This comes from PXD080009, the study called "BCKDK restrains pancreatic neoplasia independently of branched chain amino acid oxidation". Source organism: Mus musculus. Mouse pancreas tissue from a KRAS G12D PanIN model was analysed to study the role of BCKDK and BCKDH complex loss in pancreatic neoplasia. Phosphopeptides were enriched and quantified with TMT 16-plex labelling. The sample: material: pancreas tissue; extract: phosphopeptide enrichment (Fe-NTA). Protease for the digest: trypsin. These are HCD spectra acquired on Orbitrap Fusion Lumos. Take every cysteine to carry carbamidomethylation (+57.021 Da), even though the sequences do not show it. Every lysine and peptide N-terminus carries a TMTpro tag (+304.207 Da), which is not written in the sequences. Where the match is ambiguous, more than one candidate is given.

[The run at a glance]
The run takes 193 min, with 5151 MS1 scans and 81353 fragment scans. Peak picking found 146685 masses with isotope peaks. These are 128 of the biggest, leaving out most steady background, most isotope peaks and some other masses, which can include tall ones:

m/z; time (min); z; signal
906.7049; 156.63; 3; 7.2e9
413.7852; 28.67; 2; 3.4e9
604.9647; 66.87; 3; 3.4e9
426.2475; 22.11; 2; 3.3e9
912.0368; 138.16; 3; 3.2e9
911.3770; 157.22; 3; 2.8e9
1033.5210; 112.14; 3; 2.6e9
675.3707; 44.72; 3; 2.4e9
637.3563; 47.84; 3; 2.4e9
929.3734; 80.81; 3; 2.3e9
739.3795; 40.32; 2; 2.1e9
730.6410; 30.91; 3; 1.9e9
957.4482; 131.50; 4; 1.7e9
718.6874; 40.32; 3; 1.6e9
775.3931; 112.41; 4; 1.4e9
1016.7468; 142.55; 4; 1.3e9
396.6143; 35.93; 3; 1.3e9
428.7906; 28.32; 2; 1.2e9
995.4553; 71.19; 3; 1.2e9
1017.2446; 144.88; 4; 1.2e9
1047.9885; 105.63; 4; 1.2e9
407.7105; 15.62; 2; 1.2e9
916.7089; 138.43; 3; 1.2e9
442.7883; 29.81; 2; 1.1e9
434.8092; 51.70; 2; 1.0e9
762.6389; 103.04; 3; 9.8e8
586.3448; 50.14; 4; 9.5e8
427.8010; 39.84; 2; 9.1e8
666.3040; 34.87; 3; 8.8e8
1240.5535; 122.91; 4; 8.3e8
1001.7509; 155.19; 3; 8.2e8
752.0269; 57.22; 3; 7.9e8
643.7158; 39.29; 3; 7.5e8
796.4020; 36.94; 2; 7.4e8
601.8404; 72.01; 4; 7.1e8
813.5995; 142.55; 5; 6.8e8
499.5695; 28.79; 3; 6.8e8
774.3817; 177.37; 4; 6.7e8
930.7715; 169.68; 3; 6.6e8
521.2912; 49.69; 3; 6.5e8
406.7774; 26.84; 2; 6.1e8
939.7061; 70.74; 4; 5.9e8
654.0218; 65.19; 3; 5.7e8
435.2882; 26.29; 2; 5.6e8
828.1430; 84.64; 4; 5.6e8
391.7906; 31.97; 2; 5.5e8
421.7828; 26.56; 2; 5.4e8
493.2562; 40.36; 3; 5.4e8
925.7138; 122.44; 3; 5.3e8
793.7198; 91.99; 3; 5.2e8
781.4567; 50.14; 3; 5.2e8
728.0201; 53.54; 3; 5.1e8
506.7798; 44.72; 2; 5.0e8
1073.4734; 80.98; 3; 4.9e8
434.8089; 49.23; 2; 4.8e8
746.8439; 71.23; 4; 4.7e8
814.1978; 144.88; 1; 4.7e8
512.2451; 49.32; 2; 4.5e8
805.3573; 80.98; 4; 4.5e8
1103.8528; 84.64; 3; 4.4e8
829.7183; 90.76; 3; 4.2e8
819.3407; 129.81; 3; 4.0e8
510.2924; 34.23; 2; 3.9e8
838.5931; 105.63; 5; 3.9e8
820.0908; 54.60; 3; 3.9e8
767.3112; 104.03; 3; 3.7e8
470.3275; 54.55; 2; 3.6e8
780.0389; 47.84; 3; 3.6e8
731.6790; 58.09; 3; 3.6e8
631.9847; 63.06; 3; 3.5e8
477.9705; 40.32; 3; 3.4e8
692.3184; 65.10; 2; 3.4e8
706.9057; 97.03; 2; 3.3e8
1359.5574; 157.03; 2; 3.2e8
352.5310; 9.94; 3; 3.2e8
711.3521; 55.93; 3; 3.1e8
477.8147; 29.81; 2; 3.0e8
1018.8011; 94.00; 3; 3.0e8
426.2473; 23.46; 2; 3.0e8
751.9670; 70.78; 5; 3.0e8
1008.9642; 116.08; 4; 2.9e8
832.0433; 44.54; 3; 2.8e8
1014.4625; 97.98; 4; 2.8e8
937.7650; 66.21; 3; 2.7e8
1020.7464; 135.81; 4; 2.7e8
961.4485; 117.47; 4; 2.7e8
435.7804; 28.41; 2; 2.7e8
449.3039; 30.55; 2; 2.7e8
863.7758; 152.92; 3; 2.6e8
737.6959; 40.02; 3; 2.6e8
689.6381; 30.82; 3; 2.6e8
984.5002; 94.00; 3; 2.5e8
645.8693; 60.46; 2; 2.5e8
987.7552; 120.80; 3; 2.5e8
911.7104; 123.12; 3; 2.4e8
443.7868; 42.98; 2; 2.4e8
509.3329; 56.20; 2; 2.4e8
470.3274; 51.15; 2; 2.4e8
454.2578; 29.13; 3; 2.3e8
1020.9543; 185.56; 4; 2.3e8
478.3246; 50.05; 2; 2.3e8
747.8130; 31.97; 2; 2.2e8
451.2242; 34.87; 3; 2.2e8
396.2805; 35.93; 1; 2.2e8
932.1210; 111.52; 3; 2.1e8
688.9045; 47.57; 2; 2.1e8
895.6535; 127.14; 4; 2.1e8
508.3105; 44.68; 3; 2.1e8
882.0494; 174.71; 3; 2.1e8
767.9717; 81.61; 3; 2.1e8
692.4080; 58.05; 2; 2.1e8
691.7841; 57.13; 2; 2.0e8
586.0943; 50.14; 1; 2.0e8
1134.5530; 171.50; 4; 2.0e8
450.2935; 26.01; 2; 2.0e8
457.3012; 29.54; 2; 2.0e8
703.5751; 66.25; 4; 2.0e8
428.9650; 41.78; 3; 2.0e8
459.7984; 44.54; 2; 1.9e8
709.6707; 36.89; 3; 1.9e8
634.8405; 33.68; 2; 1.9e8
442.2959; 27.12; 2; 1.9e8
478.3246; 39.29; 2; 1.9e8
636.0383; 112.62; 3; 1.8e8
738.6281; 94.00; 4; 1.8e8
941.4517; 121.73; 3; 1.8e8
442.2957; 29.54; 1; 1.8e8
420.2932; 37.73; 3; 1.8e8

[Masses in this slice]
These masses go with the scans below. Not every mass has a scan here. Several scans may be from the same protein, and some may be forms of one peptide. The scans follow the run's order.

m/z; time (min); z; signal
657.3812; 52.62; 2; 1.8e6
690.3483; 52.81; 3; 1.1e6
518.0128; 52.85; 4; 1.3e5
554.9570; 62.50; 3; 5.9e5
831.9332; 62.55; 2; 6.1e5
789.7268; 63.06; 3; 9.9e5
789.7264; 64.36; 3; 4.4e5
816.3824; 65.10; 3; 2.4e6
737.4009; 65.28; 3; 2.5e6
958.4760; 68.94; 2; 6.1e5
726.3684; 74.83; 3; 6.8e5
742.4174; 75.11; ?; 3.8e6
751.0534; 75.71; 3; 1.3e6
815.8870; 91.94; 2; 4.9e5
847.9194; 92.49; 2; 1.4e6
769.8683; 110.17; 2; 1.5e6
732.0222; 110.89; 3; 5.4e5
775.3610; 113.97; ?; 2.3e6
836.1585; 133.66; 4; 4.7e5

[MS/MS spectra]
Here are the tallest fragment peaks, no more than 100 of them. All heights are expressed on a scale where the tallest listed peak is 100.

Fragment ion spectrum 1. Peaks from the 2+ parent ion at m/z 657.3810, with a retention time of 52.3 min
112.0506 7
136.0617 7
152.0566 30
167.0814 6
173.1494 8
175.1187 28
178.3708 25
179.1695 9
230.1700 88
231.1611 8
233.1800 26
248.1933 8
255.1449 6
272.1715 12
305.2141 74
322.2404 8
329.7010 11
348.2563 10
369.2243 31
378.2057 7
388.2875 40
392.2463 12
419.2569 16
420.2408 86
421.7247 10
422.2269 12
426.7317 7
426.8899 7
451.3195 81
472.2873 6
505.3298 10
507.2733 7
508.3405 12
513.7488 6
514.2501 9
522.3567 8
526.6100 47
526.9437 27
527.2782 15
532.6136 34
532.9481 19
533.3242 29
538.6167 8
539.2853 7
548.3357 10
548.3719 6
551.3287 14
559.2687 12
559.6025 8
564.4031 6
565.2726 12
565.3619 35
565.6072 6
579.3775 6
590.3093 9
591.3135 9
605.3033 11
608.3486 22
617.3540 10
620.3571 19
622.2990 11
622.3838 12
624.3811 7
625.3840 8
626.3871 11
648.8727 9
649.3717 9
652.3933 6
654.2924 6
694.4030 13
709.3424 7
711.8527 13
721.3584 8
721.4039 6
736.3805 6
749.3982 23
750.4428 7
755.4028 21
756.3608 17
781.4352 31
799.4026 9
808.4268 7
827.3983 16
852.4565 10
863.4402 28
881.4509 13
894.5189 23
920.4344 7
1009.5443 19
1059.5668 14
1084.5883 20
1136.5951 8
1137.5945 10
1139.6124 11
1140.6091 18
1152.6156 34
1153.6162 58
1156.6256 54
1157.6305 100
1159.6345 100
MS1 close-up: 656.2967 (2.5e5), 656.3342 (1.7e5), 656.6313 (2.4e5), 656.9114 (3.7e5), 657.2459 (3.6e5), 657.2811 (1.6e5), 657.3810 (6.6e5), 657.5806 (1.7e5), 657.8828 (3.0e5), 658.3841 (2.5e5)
Call: DLSDAGK - 99%
Assignments: y1 451.3195, y2 508.3405, y3 579.3775, y4 694.4030, y5 781.4352, y6 894.5189, b1 420.2408, b2 533.3242, b3 620.3571, b6 863.4402, a1 392.2463, a2 505.3298, precursor-NH3++ 648.8727, cleaved tag 305.2141, precursor-NH3++ 13C 649.3717

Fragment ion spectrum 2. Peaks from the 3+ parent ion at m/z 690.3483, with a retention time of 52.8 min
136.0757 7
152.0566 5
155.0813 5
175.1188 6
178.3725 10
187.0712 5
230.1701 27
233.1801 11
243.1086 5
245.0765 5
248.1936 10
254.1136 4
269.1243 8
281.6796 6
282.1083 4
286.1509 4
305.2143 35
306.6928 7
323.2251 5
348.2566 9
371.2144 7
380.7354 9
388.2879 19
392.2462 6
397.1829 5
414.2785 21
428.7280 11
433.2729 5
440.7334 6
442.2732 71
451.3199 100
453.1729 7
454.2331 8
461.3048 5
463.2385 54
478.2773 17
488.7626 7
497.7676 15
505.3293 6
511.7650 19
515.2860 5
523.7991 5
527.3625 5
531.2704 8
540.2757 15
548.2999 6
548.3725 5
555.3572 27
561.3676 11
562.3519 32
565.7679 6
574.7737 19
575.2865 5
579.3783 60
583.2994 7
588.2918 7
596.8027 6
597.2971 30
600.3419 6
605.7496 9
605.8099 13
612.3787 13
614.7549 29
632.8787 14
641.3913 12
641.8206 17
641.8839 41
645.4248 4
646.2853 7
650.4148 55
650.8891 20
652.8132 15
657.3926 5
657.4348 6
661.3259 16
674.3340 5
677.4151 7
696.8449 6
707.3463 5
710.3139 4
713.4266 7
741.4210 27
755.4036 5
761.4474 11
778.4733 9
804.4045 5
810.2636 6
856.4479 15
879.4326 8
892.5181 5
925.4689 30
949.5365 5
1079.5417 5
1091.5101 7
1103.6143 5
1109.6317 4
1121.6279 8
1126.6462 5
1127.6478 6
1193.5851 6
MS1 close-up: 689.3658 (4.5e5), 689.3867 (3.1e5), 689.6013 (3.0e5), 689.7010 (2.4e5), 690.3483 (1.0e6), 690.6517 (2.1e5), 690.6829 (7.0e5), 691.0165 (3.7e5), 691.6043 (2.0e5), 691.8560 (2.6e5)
Call: HLGEDS(ph)PGNQAQK - 99%
Assignments: y1 451.3199, y2 579.3783, y3 650.4148, y4 778.4733, y5 892.5181, y6 949.5365, y7++ 523.7991, b1 442.2732, b2 555.3572, b3 612.3787, b3++ 306.6928, b4 741.4210, b4++ 371.2144, b5 856.4479, b5++ 428.7280, b9++ 646.2853, b10++ 710.3139, y2-H2O 561.3676, y2-NH3 562.3519, y2-NH3++ 281.6796, y4-NH3 761.4474, y7-NH3++ 515.2860, b6-H3PO4 925.4689, b6-H3PO4++ 463.2385, b7-H3PO4++ 511.7650, b8-H3PO4 1079.5417, b8-H3PO4++ 540.2757, b9-H3PO4 1193.5851, b9-H3PO4++ 597.2971, b10-H3PO4++ 661.3259, b11-H3PO4++ 696.8449, a1 414.2785, a2 527.3625, a4 713.4266, int(PG) 155.0813, int(GE) 187.0712, int(NQ) 243.1086, int(ED) 245.0765, int(PGN) 269.1243, int(PGNQ) 397.1829, cleaved tag 305.2143

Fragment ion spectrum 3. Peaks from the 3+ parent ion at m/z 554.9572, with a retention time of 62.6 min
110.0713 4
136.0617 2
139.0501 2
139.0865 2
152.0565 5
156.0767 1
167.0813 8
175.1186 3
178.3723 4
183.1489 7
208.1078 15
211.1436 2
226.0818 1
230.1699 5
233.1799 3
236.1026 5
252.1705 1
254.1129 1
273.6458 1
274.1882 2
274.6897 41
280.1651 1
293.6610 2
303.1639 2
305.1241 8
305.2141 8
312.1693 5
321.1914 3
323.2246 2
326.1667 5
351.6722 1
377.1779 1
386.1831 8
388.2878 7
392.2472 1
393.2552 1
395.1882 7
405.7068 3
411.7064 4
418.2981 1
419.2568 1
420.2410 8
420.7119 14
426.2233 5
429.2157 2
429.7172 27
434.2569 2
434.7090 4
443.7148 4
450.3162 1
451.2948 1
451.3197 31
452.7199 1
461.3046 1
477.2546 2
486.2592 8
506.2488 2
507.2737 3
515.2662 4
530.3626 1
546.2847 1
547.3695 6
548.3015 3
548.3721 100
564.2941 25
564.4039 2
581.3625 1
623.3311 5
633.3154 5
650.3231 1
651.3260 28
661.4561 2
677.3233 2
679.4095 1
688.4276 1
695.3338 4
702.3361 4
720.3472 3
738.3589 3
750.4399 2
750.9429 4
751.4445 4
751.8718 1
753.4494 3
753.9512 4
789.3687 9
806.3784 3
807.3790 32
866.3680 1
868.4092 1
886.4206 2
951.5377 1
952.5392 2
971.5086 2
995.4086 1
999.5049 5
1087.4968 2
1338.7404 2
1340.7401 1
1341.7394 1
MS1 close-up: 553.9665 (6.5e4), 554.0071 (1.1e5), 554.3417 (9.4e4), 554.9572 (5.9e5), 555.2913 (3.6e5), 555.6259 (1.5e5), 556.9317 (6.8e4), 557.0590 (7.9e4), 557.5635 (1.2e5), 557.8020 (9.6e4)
Call: DSGSSS(ph)PLPK - 98%
Assignments: y1 451.3197, y2 548.3721, y2++ 274.6897, y3 661.4561, b1 420.2410, b2 507.2737, b3 564.2941, b4 651.3260, b5 738.3589, y2-H2O 530.3626, b3-H2O 546.2847, b4-H2O 633.3154, b5-H2O 720.3472, b6-H3PO4 807.3790, a1 392.2472, a4 623.3311, int(PL-CO) 183.1489, int(PL) 211.1436, cleaved tag 305.2141

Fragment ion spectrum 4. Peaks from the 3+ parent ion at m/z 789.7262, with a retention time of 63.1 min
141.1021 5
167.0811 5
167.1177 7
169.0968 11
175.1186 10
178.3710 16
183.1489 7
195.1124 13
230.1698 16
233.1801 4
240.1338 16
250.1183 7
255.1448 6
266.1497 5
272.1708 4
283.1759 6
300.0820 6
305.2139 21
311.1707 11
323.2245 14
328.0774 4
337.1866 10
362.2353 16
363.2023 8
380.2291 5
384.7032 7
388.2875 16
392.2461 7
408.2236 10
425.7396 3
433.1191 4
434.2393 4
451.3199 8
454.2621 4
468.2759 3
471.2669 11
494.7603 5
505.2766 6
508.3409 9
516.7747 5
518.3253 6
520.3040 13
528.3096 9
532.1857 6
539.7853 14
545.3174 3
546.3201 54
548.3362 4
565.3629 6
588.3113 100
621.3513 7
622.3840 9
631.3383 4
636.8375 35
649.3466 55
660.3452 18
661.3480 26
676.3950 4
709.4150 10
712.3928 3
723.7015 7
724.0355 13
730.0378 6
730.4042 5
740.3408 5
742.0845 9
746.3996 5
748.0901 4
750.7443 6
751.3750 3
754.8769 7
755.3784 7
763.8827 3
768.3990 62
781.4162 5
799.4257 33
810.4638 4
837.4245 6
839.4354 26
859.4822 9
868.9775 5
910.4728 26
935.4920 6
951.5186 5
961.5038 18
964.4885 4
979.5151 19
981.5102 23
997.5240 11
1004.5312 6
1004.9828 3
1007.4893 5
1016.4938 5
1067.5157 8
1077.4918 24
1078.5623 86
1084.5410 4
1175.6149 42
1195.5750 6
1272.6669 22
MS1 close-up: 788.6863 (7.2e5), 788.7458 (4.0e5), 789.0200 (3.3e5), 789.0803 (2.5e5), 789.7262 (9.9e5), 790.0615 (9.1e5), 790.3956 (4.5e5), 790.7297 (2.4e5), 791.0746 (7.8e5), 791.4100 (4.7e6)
Call: GPSPSS(ph)PTPPPAAAPAEQAPR - 95%
Assignments: y1 175.1186, y2 272.1708, y4 471.2669, y7 768.3990, y7++ 384.7032, y8 839.4354, y9 910.4728, y10 981.5102, y11 1078.5623, y11++ 539.7853, y12 1175.6149, y12++ 588.3113, y13 1272.6669, y13++ 636.8375, b1 362.2353, b3 546.3201, b5 730.4042, y2-NH3 255.1448, y7-NH3 751.3750, y10-NH3 964.4885, b3-H2O 528.3096, b5-H2O 712.3928, b6-H3PO4 799.4257, b8-H3PO4 997.5240, b8-H2O 1077.4918, a3 518.3253, int(PA-CO) 141.1021, int(PP-CO) 167.1177, int(PA) 169.0968, int(PP) 195.1124, int(PAA) 240.1338, int(PPA) 266.1497, int(PAAA) 311.1707, int(PPAA) 337.1866, int(PPPA) 363.2023, int(PPAAA) 408.2236, int(PPPAA) 434.2393, int(PPPAAA) 505.2766, cleaved tag 305.2139

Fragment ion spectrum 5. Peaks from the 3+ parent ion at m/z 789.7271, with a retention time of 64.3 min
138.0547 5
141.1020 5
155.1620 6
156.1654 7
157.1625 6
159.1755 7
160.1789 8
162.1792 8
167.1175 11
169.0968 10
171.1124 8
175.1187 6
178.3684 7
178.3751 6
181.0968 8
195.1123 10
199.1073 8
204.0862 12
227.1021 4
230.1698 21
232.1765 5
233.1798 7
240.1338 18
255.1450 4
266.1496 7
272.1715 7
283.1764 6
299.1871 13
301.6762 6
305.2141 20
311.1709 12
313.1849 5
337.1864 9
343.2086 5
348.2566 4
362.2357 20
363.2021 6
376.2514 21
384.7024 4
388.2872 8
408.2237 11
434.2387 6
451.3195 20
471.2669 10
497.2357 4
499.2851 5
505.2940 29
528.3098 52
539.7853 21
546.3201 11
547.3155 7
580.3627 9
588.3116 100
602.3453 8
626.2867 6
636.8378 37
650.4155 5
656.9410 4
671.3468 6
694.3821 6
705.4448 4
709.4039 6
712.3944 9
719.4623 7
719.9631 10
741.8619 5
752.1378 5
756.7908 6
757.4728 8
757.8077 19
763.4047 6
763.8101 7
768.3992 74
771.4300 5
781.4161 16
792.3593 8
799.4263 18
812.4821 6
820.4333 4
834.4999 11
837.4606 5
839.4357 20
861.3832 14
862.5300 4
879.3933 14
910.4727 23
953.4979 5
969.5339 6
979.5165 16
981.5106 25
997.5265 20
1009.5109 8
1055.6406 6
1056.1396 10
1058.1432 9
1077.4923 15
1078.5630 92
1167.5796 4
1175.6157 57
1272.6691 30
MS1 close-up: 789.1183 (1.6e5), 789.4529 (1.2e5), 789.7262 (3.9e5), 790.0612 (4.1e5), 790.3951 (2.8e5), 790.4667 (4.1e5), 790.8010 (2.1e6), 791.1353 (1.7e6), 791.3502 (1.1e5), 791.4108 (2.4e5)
The same precursor as scan 4. A modification may sit on another residue here, which would move the fragments between the two sites. The peaks in common include scan 4's y9, y10, y11, y11++, y12, y12++, y13 and y13++.
Call: GPS(ph)PSSPTPPPAAAPAEQAPR - 98%
Assignments: y1 175.1187, y2 272.1715, y3 343.2086, y4 471.2669, y6 671.3468, y7 768.3992, y7++ 384.7024, y8 839.4357, y9 910.4727, y10 981.5106, y11 1078.5630, y11++ 539.7853, y12 1175.6157, y12++ 588.3116, y13 1272.6691, y13++ 636.8378, b1 362.2357, b3 626.2867, y2-NH3 255.1450, b3-H3PO4 528.3098, b5-H3PO4 712.3944, b5-H2O 792.3593, b6-H3PO4 799.4263, b6-H2O 879.3933, b8-H3PO4 997.5265, b8-H2O 1077.4923, int(PA-CO) 141.1020, int(PP-CO) 167.1175, int(PA) 169.0968, int(PT-CO) 171.1124, int(PT-H2O) 181.0968, int(PP) 195.1123, int(PT) 199.1073, int(PAA) 240.1338, int(PPA) 266.1496, int(PAAA) 311.1709, int(PPAA) 337.1864, int(PPPA) 363.2021, int(PPAAA) 408.2237, int(PPPAA) 434.2387, int(PAEQA) 497.2357, cleaved tag 305.2141

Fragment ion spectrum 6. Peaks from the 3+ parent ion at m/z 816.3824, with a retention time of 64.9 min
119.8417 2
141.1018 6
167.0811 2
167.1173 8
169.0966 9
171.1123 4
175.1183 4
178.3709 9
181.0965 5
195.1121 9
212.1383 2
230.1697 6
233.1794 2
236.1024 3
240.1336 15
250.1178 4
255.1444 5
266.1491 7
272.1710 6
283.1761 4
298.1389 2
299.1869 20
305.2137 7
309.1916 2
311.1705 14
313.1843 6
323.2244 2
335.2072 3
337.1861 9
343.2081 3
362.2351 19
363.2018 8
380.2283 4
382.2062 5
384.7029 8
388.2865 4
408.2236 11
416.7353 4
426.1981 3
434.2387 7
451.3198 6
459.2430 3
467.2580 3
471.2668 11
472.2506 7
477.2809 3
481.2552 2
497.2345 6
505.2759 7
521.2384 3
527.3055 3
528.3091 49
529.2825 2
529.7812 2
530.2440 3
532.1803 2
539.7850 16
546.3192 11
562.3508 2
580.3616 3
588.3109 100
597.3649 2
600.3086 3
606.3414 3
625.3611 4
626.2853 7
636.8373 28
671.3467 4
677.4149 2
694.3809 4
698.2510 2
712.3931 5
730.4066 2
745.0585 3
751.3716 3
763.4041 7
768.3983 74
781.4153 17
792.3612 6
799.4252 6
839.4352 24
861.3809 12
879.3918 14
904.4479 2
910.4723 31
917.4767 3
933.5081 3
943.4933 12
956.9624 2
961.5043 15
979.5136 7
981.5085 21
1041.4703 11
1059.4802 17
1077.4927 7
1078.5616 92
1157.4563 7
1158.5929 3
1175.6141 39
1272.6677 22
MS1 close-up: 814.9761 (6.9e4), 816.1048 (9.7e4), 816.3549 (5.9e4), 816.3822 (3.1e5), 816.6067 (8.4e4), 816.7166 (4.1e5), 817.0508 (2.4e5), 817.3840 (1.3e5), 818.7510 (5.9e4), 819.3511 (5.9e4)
Relative to scan 5, the neutral mass is about 79.97 Da heavier. The peaks in common include scan 5's y9, y10, y11, y11++, y12, y12++, y13 and y13++.
Call: GPS(ph)PSS(ph)PTPPPAAAPAEQAPR - 55% or GPS(ph)PSSPT(ph)PPPAAAPAEQAPR - 35%
Same sequence; the site is what is uncertain.
Assignments (first sequence): y1 175.1183, y2 272.1710, y3 343.2081, y4 471.2668, y5 600.3086, y6 671.3467, y7 768.3983, y7++ 384.7029, y8 839.4352, y9 910.4723, y10 981.5085, y11 1078.5616, y11++ 539.7850, y12 1175.6141, y12++ 588.3109, y13 1272.6677, y13++ 636.8373, b1 362.2351, b3 626.2853, y2-NH3 255.1444, y7-NH3 751.3716, y12-NH3 1158.5929, b3-H3PO4 528.3091, b4-H3PO4 625.3611, b5-H3PO4 712.3931, b5-H2O 792.3612, b6-H3PO4 879.3918, b8-H3PO4 1077.4927, b8-H2O 1157.4563, int(PA-CO) 141.1018, int(PP-CO) 167.1173, int(PA) 169.0966, int(PP) 195.1121, int(PAA) 240.1336, int(PPA) 266.1491, int(PAE) 298.1389, int(PAAA) 311.1705, int(PPAA) 337.1861, int(PPPA) 363.2018, int(PPAAA) 408.2236, int(PAEQ) 426.1981, int(PPPAA) 434.2387, int(PAEQA) 497.2345, int(PPPAAA) 505.2759, cleaved tag 305.2137

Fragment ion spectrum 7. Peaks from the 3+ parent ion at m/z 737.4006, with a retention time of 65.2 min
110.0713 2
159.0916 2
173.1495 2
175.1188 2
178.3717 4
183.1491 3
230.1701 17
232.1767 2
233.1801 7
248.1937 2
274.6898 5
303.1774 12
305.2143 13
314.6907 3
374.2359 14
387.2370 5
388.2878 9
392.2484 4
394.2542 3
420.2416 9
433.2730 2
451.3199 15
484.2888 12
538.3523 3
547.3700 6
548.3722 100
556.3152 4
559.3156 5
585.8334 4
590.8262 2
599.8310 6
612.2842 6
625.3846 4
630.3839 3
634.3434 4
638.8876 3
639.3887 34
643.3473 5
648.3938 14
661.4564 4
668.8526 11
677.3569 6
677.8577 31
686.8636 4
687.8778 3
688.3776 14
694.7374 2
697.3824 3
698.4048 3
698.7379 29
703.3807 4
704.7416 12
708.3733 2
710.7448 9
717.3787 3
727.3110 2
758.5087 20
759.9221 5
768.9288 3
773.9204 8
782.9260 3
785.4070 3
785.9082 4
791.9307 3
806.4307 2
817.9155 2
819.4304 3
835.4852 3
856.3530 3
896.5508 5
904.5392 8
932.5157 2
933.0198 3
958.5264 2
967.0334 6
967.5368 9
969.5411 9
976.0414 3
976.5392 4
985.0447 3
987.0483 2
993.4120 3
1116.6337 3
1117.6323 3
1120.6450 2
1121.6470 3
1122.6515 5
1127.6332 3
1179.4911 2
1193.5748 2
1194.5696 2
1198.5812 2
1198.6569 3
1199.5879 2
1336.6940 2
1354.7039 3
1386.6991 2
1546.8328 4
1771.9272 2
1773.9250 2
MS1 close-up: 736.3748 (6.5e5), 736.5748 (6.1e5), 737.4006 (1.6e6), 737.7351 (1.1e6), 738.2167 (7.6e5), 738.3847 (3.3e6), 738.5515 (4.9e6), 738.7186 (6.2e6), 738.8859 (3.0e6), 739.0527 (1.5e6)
Relative to scan 3, the neutral mass is about 547.33 Da heavier. The peaks in common include that scan's b1, y1, y2, y2++ and y3. Shifted by that mass: scan 3's b4 to 1198.6569 (b6 here).
Call: DKDSGSSS(ph)PLPK - 85% or DKDSGSS(ph)SPLPK - 10%
Same sequence; the site is what is uncertain.
Assignments (first sequence): y1 451.3199, y2 548.3722, y2++ 274.6898, y3 661.4564, y4 758.5087, b1 420.2416, b3++ 484.2888, b5++ 556.3152, b6 1198.6569, b6++ 599.8310, b7++ 643.3473, y11-NH3 1773.9250, b6-H2O++ 590.8262, b7-H2O++ 634.3434, b8-H3PO4 1354.7039, b8-H3PO4++ 677.8577, b10-H3PO4++ 782.9260, a1 392.2484, precursor-H3PO4+++ 704.7416, cleaved tag 305.2143

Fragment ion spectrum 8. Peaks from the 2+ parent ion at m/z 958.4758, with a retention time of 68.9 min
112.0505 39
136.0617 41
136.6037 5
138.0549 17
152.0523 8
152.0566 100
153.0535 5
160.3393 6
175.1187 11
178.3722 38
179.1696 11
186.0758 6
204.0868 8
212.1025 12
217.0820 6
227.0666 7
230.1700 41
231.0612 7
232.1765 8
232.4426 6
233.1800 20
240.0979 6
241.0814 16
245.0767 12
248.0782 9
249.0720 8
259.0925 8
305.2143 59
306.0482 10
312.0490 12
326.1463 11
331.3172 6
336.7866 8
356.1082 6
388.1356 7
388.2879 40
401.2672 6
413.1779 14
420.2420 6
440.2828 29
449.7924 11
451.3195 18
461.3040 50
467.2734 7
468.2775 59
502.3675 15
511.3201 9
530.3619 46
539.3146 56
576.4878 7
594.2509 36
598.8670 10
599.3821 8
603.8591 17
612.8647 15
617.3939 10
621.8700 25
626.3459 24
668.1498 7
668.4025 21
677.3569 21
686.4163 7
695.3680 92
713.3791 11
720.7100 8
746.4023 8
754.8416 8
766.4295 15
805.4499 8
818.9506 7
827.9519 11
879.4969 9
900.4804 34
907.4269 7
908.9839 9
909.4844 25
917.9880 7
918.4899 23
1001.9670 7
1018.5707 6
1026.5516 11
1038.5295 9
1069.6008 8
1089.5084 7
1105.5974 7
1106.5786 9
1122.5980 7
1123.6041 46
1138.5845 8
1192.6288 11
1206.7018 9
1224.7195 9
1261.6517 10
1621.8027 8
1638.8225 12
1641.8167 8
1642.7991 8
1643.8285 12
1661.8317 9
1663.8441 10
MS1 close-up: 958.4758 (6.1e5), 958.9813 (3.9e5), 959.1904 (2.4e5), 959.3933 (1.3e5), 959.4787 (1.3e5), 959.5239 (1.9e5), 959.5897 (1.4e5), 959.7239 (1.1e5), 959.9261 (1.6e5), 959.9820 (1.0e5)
Call: YASS(ph)PKPNNSY - 99%
Assignments: y5 594.2509, y6 1026.5516, y7 1123.6041, b1 468.2775, b2 539.3146, b3 626.3459, y7-H2O 1105.5974, y7-NH3 1106.5786, y8-H3PO4 1192.6288, b4-H3PO4 695.3680, b6-H3PO4 1224.7195, b6-H3PO4++ 612.8647, b10-H3PO4++ 818.9506, a1 440.2828, a2 511.3201, precursor-H3PO4++ 909.4844, int(PNN) 326.1463, int(PNNS) 413.1779, cleaved tag 305.2143

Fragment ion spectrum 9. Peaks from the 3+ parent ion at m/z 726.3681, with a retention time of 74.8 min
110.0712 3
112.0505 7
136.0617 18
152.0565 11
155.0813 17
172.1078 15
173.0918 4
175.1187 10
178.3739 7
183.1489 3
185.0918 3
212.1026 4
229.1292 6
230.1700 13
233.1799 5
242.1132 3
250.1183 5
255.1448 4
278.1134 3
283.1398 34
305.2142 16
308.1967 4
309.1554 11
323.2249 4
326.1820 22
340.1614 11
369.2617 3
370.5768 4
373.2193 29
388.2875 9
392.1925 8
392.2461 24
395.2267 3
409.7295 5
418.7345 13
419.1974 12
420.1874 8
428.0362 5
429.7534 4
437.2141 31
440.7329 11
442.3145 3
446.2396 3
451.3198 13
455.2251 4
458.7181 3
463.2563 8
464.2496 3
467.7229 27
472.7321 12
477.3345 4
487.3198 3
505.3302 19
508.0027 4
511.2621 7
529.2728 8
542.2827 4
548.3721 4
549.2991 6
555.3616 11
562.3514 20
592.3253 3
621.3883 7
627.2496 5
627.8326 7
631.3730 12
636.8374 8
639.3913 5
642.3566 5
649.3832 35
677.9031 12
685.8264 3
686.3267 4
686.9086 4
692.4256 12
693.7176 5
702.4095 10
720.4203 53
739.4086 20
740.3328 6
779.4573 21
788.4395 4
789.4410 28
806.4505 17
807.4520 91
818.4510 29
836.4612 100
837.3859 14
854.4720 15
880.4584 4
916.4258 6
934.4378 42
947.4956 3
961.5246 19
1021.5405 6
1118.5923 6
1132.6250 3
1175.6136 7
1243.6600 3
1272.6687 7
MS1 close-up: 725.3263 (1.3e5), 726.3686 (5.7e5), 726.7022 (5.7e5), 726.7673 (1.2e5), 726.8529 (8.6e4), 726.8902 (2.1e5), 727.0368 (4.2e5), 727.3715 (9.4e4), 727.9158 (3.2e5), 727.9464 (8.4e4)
Call: SIGSASPGPGQPPLSS(ph)PTR - 85% or SIGSASPGPGQPPLS(ph)SPTR - 10%
Same sequence; the site is what is uncertain.
Assignments (first sequence): y1 175.1187, y3 373.2193, y5 627.2496, y6 740.3328, y7 837.3859, y7++ 419.1974, y8 934.4378, y8++ 467.7229, y13++ 685.8264, b1 392.2461, b2 505.3302, b3 562.3514, b4 649.3832, b5 720.4203, b6 807.4520, b8 961.5246, b11 1243.6600, y5-H3PO4 529.2728, y6-H3PO4 642.3566, y7-H3PO4 739.4086, y8-H3PO4 836.4612, y8-H2O 916.4258, y8-H3PO4++ 418.7345, y8-H2O++ 458.7181, y10-H3PO4 1021.5405, y11-H3PO4 1118.5923, y12-H3PO4 1175.6136, y13-H3PO4 1272.6687, y13-H3PO4++ 636.8374, b2-H2O 487.3198, b4-H2O 631.3730, b5-H2O 702.4095, b6-H2O 789.4410, a2 477.3345, a4 621.3883, a5 692.4256, a6 779.4573, int(PG) 155.0813, int(SP) 185.0918, int(GPG) 212.1026, int(SPG) 242.1132, int(PGQ) 283.1398, int(PPL) 308.1967, int(PGPG) 309.1554, int(GPGQ) 340.1614, int(PPLS) 395.2267, int(PGPGQ) 437.2141, cleaved tag 305.2142, y13++ 13C 686.3267

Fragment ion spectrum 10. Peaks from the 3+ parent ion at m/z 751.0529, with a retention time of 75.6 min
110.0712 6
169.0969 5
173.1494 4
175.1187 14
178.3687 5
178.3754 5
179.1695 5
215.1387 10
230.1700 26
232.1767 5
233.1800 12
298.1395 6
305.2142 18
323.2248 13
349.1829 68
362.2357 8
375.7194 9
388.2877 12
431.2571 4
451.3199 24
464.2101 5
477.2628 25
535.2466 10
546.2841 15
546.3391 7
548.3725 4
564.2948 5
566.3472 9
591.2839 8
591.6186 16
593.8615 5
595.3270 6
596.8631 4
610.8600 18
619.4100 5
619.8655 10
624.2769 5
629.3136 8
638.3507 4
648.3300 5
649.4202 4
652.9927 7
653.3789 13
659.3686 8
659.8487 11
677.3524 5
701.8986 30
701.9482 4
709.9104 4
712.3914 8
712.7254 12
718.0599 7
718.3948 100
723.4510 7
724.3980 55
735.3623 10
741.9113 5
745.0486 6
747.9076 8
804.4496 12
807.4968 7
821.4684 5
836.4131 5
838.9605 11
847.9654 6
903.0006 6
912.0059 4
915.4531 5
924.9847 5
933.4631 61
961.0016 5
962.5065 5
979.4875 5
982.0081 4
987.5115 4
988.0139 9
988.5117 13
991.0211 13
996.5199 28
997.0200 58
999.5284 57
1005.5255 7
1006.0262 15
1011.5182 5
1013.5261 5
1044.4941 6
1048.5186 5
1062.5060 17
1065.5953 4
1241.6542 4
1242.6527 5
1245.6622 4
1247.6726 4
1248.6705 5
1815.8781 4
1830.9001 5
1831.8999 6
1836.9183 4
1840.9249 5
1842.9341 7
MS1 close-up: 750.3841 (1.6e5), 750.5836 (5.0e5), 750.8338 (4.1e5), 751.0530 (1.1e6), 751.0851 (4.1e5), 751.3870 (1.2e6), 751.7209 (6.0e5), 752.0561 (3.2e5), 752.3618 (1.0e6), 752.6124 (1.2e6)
Call: GDS(ph)LKEPTSIADSSR - 99%
Assignments: y1 175.1187, y3 349.1829, y4 464.2101, y5 535.2466, y6 648.3300, y7 735.3623, y8 836.4131, y9 933.4631, y10 1062.5060, y11++ 747.9076, y12++ 804.4496, b1 362.2357, b2 477.2628, b5++ 595.3270, b6++ 659.8487, y9-H2O 915.4531, y10-H2O 1044.4941, y13-H3PO4++ 838.9605, b3-H3PO4 546.2841, b4-H3PO4 659.3686, b5-H3PO4++ 546.3391, b6-H3PO4++ 610.8600, b8-H3PO4++ 709.9104, b12-H3PO4++ 903.0006, precursor-H3PO4+++ 718.3948, precursor-H2O+++ 745.0486, cleaved tag 305.2142

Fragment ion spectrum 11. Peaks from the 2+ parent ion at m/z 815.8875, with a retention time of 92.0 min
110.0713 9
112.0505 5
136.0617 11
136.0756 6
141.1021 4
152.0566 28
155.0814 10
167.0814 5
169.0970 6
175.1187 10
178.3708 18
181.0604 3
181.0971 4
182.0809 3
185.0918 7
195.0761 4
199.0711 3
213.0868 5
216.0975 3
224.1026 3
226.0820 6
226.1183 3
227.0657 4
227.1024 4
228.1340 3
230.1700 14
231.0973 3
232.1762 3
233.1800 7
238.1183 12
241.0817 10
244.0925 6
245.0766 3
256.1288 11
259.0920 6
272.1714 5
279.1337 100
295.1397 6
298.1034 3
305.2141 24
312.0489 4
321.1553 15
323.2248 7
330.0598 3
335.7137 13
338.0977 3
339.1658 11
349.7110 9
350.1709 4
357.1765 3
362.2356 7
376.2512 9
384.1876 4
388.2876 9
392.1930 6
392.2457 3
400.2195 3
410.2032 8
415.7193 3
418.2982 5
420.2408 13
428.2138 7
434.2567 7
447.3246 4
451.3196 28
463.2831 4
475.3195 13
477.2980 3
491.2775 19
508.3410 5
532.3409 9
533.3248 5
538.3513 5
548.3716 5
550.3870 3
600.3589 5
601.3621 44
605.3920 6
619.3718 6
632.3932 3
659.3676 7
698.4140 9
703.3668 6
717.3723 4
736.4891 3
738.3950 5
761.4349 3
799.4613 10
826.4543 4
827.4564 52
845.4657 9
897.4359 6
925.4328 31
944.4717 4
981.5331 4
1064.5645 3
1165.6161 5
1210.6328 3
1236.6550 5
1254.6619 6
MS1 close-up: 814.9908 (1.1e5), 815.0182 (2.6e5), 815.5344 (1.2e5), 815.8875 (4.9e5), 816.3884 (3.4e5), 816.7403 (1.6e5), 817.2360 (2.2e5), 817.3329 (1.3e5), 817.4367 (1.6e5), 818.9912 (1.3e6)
Call: GLGS(ph)PEPGTTAPY - 98%
Assignments: y1 182.0809, y2 279.1337, y3 350.1709, b1 362.2356, b2 475.3195, b3 532.3409, b6 925.4328, b4-H3PO4 601.3621, b5-H3PO4 698.4140, b6-H3PO4 827.4564, b8-H3PO4 981.5331, b11-H3PO4 1254.6619, a2 447.3246, a6 897.4359, int(PGT-H2O) 238.1183, int(PGT) 256.1288, int(PGTT) 357.1765, int(PGTTA) 428.2138, imm. Y 136.0756, cleaved tag 305.2141

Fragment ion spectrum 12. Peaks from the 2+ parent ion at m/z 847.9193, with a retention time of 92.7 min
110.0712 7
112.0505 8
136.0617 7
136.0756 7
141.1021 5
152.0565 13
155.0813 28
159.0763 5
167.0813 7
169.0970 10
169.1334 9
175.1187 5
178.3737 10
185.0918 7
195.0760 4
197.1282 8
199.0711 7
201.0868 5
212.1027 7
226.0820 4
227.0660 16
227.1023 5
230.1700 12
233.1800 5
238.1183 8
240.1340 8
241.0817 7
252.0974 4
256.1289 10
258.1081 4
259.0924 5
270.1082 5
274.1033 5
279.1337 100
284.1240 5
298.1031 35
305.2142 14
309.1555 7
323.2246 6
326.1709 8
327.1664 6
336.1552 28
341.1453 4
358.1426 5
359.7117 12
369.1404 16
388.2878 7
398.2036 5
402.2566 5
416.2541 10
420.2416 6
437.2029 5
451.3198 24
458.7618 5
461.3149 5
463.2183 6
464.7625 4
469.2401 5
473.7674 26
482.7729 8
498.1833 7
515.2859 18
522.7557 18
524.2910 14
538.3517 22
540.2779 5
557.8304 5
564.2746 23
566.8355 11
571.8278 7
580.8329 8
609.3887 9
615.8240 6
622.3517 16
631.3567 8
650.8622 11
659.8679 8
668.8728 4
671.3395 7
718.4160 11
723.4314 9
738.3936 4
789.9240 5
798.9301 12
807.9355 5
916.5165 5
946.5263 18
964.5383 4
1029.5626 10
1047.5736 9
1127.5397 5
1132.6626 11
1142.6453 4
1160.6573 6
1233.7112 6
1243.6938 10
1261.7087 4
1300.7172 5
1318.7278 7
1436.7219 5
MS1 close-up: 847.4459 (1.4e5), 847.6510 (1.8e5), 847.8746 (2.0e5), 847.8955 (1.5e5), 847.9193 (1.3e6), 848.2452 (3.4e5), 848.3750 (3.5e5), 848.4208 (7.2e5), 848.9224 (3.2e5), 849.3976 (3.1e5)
Call: RTSS(ph)LDTITGPY - 60% or RTS(ph)SLDTITGPY - 35% or RT(ph)SSLDTITGPY - 5%
Same sequence; the site is what is uncertain.
Assignments (first sequence): y2 279.1337, y3 336.1552, y4 437.2029, b1 461.3149, b6++ 522.7557, b4-H3PO4 718.4160, b6-H3PO4 946.5263, b6-H3PO4++ 473.7674, b7-H3PO4 1047.5736, b7-H2O 1127.5397, b7-H3PO4++ 524.2910, b7-H2O++ 564.2746, b8-H3PO4 1160.6573, b8-H3PO4++ 580.8329, b9-H3PO4 1261.7087, b9-H3PO4++ 631.3567, b9-H2O++ 671.3395, b10-H3PO4 1318.7278, b10-H3PO4++ 659.8679, precursor-H3PO4++ 798.9301, int(TGP-H2O) 238.1183, int(TGP) 256.1289, imm. Y 136.0756, cleaved tag 305.2142

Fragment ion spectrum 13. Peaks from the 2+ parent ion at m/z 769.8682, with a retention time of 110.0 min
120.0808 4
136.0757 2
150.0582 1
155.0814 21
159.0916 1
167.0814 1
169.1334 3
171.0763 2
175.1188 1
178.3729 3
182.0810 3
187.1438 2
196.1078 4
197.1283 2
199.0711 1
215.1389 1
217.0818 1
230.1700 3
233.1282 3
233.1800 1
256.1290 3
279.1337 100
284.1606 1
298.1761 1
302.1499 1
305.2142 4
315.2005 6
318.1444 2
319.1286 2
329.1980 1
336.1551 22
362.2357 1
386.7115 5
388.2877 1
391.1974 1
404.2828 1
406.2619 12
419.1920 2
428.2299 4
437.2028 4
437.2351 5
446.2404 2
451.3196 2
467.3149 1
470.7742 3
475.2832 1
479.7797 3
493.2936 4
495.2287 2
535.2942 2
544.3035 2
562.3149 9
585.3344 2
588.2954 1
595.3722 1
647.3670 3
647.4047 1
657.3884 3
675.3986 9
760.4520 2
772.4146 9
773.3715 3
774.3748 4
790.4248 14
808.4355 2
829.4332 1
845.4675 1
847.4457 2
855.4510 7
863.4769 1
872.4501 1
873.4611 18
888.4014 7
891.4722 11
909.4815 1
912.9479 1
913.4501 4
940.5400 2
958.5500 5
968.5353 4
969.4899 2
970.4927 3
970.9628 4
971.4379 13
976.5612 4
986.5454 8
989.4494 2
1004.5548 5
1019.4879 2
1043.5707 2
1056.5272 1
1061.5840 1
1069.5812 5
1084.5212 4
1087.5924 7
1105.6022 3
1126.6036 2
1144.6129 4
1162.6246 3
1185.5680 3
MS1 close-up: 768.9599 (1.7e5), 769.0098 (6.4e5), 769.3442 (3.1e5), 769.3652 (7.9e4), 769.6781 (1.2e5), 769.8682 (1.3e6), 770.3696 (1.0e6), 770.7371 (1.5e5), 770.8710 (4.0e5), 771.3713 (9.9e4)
Call: TSS(ph)LDTITGPY - 95%
Assignments: y1 182.0810, y2 279.1337, y3 336.1551, y4 437.2028, b1 406.2619, b2 493.2936, b4 773.3715, b5 888.4014, b6 989.4494, y3-H2O 318.1444, y4-H2O 419.1920, b2-H2O 475.2832, b3-H3PO4 562.3149, b4-H3PO4 675.3986, b5-H3PO4 790.4248, b6-H3PO4 891.4722, b6-H2O 971.4379, b7-H3PO4 1004.5548, b7-H2O 1084.5212, b8-H3PO4 1105.6022, b8-H2O 1185.5680, b9-H3PO4 1162.6246, int(GP) 155.0814, int(TI-CO) 187.1438, int(TI-H2O) 197.1283, int(DT-H2O) 199.0711, int(TI) 215.1389, int(DT) 217.0818, int(TGP) 256.1290, imm. Y 136.0757, cleaved tag 305.2142

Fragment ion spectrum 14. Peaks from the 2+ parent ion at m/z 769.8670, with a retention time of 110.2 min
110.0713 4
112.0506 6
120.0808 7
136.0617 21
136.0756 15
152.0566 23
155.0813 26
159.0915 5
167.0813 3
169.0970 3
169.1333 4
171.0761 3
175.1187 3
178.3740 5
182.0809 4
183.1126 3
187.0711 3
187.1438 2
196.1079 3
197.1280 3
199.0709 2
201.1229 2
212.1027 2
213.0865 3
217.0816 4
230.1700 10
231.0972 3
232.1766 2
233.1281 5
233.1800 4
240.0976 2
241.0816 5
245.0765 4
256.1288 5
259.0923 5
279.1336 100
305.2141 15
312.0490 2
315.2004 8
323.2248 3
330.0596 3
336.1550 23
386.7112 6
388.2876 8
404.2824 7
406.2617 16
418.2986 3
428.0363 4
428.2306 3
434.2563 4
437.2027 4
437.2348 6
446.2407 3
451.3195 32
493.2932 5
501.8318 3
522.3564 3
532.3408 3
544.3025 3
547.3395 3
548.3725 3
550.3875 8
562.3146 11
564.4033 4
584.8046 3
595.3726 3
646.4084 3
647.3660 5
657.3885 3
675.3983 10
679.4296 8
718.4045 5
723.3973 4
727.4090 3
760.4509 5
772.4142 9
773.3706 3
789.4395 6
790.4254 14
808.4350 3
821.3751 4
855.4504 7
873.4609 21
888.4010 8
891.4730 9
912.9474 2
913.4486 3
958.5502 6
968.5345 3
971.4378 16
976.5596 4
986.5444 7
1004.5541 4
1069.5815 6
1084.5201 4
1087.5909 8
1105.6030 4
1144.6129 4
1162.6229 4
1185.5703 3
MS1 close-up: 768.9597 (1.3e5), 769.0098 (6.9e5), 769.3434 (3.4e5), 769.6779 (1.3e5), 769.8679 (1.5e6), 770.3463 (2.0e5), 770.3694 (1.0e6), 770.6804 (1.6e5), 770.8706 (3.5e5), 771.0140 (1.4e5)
The same precursor as scan 13 and at about the same time. Recurring here: scan 13's b1, b2, b4, b5, y1, y2, y3 and y4.
Call: TSS(ph)LDTITGPY - 95%
Assignments: y1 182.0809, y2 279.1336, y3 336.1550, y4 437.2027, b1 406.2617, b2 493.2932, b4 773.3706, b5 888.4010, b3-H3PO4 562.3146, b4-H3PO4 675.3983, b5-H3PO4 790.4254, b6-H3PO4 891.4730, b6-H2O 971.4378, b7-H3PO4 1004.5541, b7-H2O 1084.5201, b8-H3PO4 1105.6030, b8-H2O 1185.5703, b9-H3PO4 1162.6229, int(TGP) 256.1288, imm. Y 136.0756, cleaved tag 305.2141

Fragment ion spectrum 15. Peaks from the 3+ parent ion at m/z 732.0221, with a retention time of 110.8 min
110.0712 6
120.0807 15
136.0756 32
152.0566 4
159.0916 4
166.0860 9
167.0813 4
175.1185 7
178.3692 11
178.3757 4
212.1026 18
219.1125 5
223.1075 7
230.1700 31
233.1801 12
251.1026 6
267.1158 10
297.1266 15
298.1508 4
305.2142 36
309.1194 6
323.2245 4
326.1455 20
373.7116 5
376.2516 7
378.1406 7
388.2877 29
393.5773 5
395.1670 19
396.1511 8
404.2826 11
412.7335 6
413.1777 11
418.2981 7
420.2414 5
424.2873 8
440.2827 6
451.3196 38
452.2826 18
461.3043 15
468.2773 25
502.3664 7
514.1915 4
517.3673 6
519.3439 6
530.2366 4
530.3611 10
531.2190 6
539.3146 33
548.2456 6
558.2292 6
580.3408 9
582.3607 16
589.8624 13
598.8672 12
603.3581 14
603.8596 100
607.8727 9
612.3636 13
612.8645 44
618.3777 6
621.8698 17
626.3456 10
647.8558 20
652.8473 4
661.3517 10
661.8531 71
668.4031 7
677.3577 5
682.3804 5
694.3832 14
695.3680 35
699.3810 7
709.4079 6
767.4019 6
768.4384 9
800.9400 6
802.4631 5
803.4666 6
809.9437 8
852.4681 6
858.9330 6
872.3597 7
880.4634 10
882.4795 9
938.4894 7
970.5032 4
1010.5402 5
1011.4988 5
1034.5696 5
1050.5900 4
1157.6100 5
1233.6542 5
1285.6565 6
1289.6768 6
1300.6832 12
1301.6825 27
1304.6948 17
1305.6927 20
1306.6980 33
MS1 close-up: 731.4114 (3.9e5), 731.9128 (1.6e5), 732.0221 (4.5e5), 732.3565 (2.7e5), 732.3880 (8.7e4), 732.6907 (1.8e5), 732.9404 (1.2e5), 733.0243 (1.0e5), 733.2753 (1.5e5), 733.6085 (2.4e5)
Against scan 8, the neutral mass is about 278.11 Da heavier. Recurring here: that scan's b1, b2 and b3. Moved by the same mass: scan 8's y5 to 872.3597 (y7 here).
Call: YASS(ph)PKPNNSYMF - 98%
Assignments: y1 166.0860, y2 297.1266, y7 872.3597, b1 468.2773, b2 539.3146, b3 626.3456, b6++ 661.8531, b8++ 767.4019, b4-H3PO4 695.3680, b6-H2O 1304.6948, b6-H3PO4++ 612.8645, b10-H2O++ 858.9330, a1 440.2827, int(PNN) 326.1455, int(PNNS) 413.1777, imm. F 120.0807, imm. Y 136.0756, cleaved tag 305.2142, b6-H2O 13C 1305.6927

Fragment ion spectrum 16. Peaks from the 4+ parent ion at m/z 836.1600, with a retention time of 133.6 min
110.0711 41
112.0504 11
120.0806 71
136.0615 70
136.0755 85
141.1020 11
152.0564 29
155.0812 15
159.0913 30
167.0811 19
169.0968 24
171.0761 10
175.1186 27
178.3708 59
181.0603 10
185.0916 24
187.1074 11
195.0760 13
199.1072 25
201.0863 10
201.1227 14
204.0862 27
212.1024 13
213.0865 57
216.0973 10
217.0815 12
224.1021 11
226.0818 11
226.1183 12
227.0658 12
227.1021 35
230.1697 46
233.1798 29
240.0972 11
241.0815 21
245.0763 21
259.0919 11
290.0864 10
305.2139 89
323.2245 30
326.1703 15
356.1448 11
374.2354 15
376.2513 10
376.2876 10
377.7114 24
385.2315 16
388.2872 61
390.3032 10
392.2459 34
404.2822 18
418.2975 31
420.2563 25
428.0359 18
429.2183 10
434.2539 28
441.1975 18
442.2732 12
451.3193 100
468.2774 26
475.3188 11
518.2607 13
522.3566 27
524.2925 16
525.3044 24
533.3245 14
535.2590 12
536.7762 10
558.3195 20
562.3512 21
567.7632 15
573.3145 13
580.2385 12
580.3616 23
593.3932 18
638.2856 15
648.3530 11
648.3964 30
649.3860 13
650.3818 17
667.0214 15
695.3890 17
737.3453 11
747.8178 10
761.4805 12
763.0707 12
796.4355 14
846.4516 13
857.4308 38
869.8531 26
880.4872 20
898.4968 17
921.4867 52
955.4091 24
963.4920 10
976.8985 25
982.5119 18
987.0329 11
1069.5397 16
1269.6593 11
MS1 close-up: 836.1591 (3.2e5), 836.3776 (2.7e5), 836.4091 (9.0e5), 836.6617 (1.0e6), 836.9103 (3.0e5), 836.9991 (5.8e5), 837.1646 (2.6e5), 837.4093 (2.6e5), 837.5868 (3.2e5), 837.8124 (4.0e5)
Call: SPS(ph)PSDPDYGLPPLAGHSLSWTDEK - 65% or S(ph)PSPSDPDYGLPPLAGHSLSWTDEK - 20%
Same sequence; the site is what is uncertain.
Assignments (first sequence): y1 451.3193, y2 580.3616, y3 695.3890, y4 796.4355, y5 982.5119, y6 1069.5397, y8 1269.6593, y14++ 921.4867, b1 392.2459, b6 955.4091, y2-H2O 562.3512, b3-H3PO4 558.3195, b3-H2O 638.2856, b6-H3PO4 857.4308, int(PPLAGH) 573.3145, imm. H 110.0711, imm. Y 136.0755, imm. W 159.0913, cleaved tag 305.2139

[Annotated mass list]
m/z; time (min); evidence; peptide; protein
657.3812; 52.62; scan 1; DLSDAGK; Iqsec2
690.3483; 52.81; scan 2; HLGEDS(ph)PGNQAQK; Ptf1a
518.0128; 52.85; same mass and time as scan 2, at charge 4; HLGEDS(ph)PGNQAQK; Ptf1a
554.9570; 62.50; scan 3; DSGSSS(ph)PLPK; Glcci1
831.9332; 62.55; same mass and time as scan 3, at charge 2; DSGSSS(ph)PLPK; Glcci1
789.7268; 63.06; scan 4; GPSPSS(ph)PTPPPAAAPAEQAPR; Glcci1
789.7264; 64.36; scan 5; GPS(ph)PSSPTPPPAAAPAEQAPR; Glcci1
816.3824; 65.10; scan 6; GPS(ph)PSS(ph)PTPPPAAAPAEQAPR (site uncertain); Glcci1
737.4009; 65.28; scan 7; DKDSGSSS(ph)PLPK (site uncertain); Glcci1
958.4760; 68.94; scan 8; YASS(ph)PKPNNSY; Glcci1
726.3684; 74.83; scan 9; SIGSASPGPGQPPLSS(ph)PTR (site uncertain); Zdhhc5
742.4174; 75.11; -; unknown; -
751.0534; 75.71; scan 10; GDS(ph)LKEPTSIADSSR; Zdhhc5
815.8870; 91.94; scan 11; GLGS(ph)PEPGTTAPY; Zdhhc5
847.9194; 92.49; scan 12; RTSS(ph)LDTITGPY (site uncertain); Glcci1
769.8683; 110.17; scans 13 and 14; TSS(ph)LDTITGPY; Glcci1
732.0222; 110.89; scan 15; YASS(ph)PKPNNSYMF; Glcci1
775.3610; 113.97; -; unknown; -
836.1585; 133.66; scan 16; SPS(ph)PSDPDYGLPPLAGHSLSWTDEK (site uncertain); Ptf1a

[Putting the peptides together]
- Scans 2 and 16: 2 peptides of Pancreas transcription factor 1 subunit alpha (Ptf1a, Q9QX98). These scans cover residues 238-250 and 260-284 of its 324 residues.
- Scans 3, 4, 5, 6, 7, 8, 12, 13, 14 and 15: 7 peptides of Glucocorticoid-induced transcript 1 protein (Glcci1, Q8K3I9). These scans cover residues 94-114, 160-171 and 381-405 of its 537 residues.
- Scans 9, 10 and 11: 3 peptides of Palmitoyltransferase ZDHHC5 (Zdhhc5, Q8VDZ4). These scans cover residues 378-392, 618-630 and 679-697 of its 715 residues.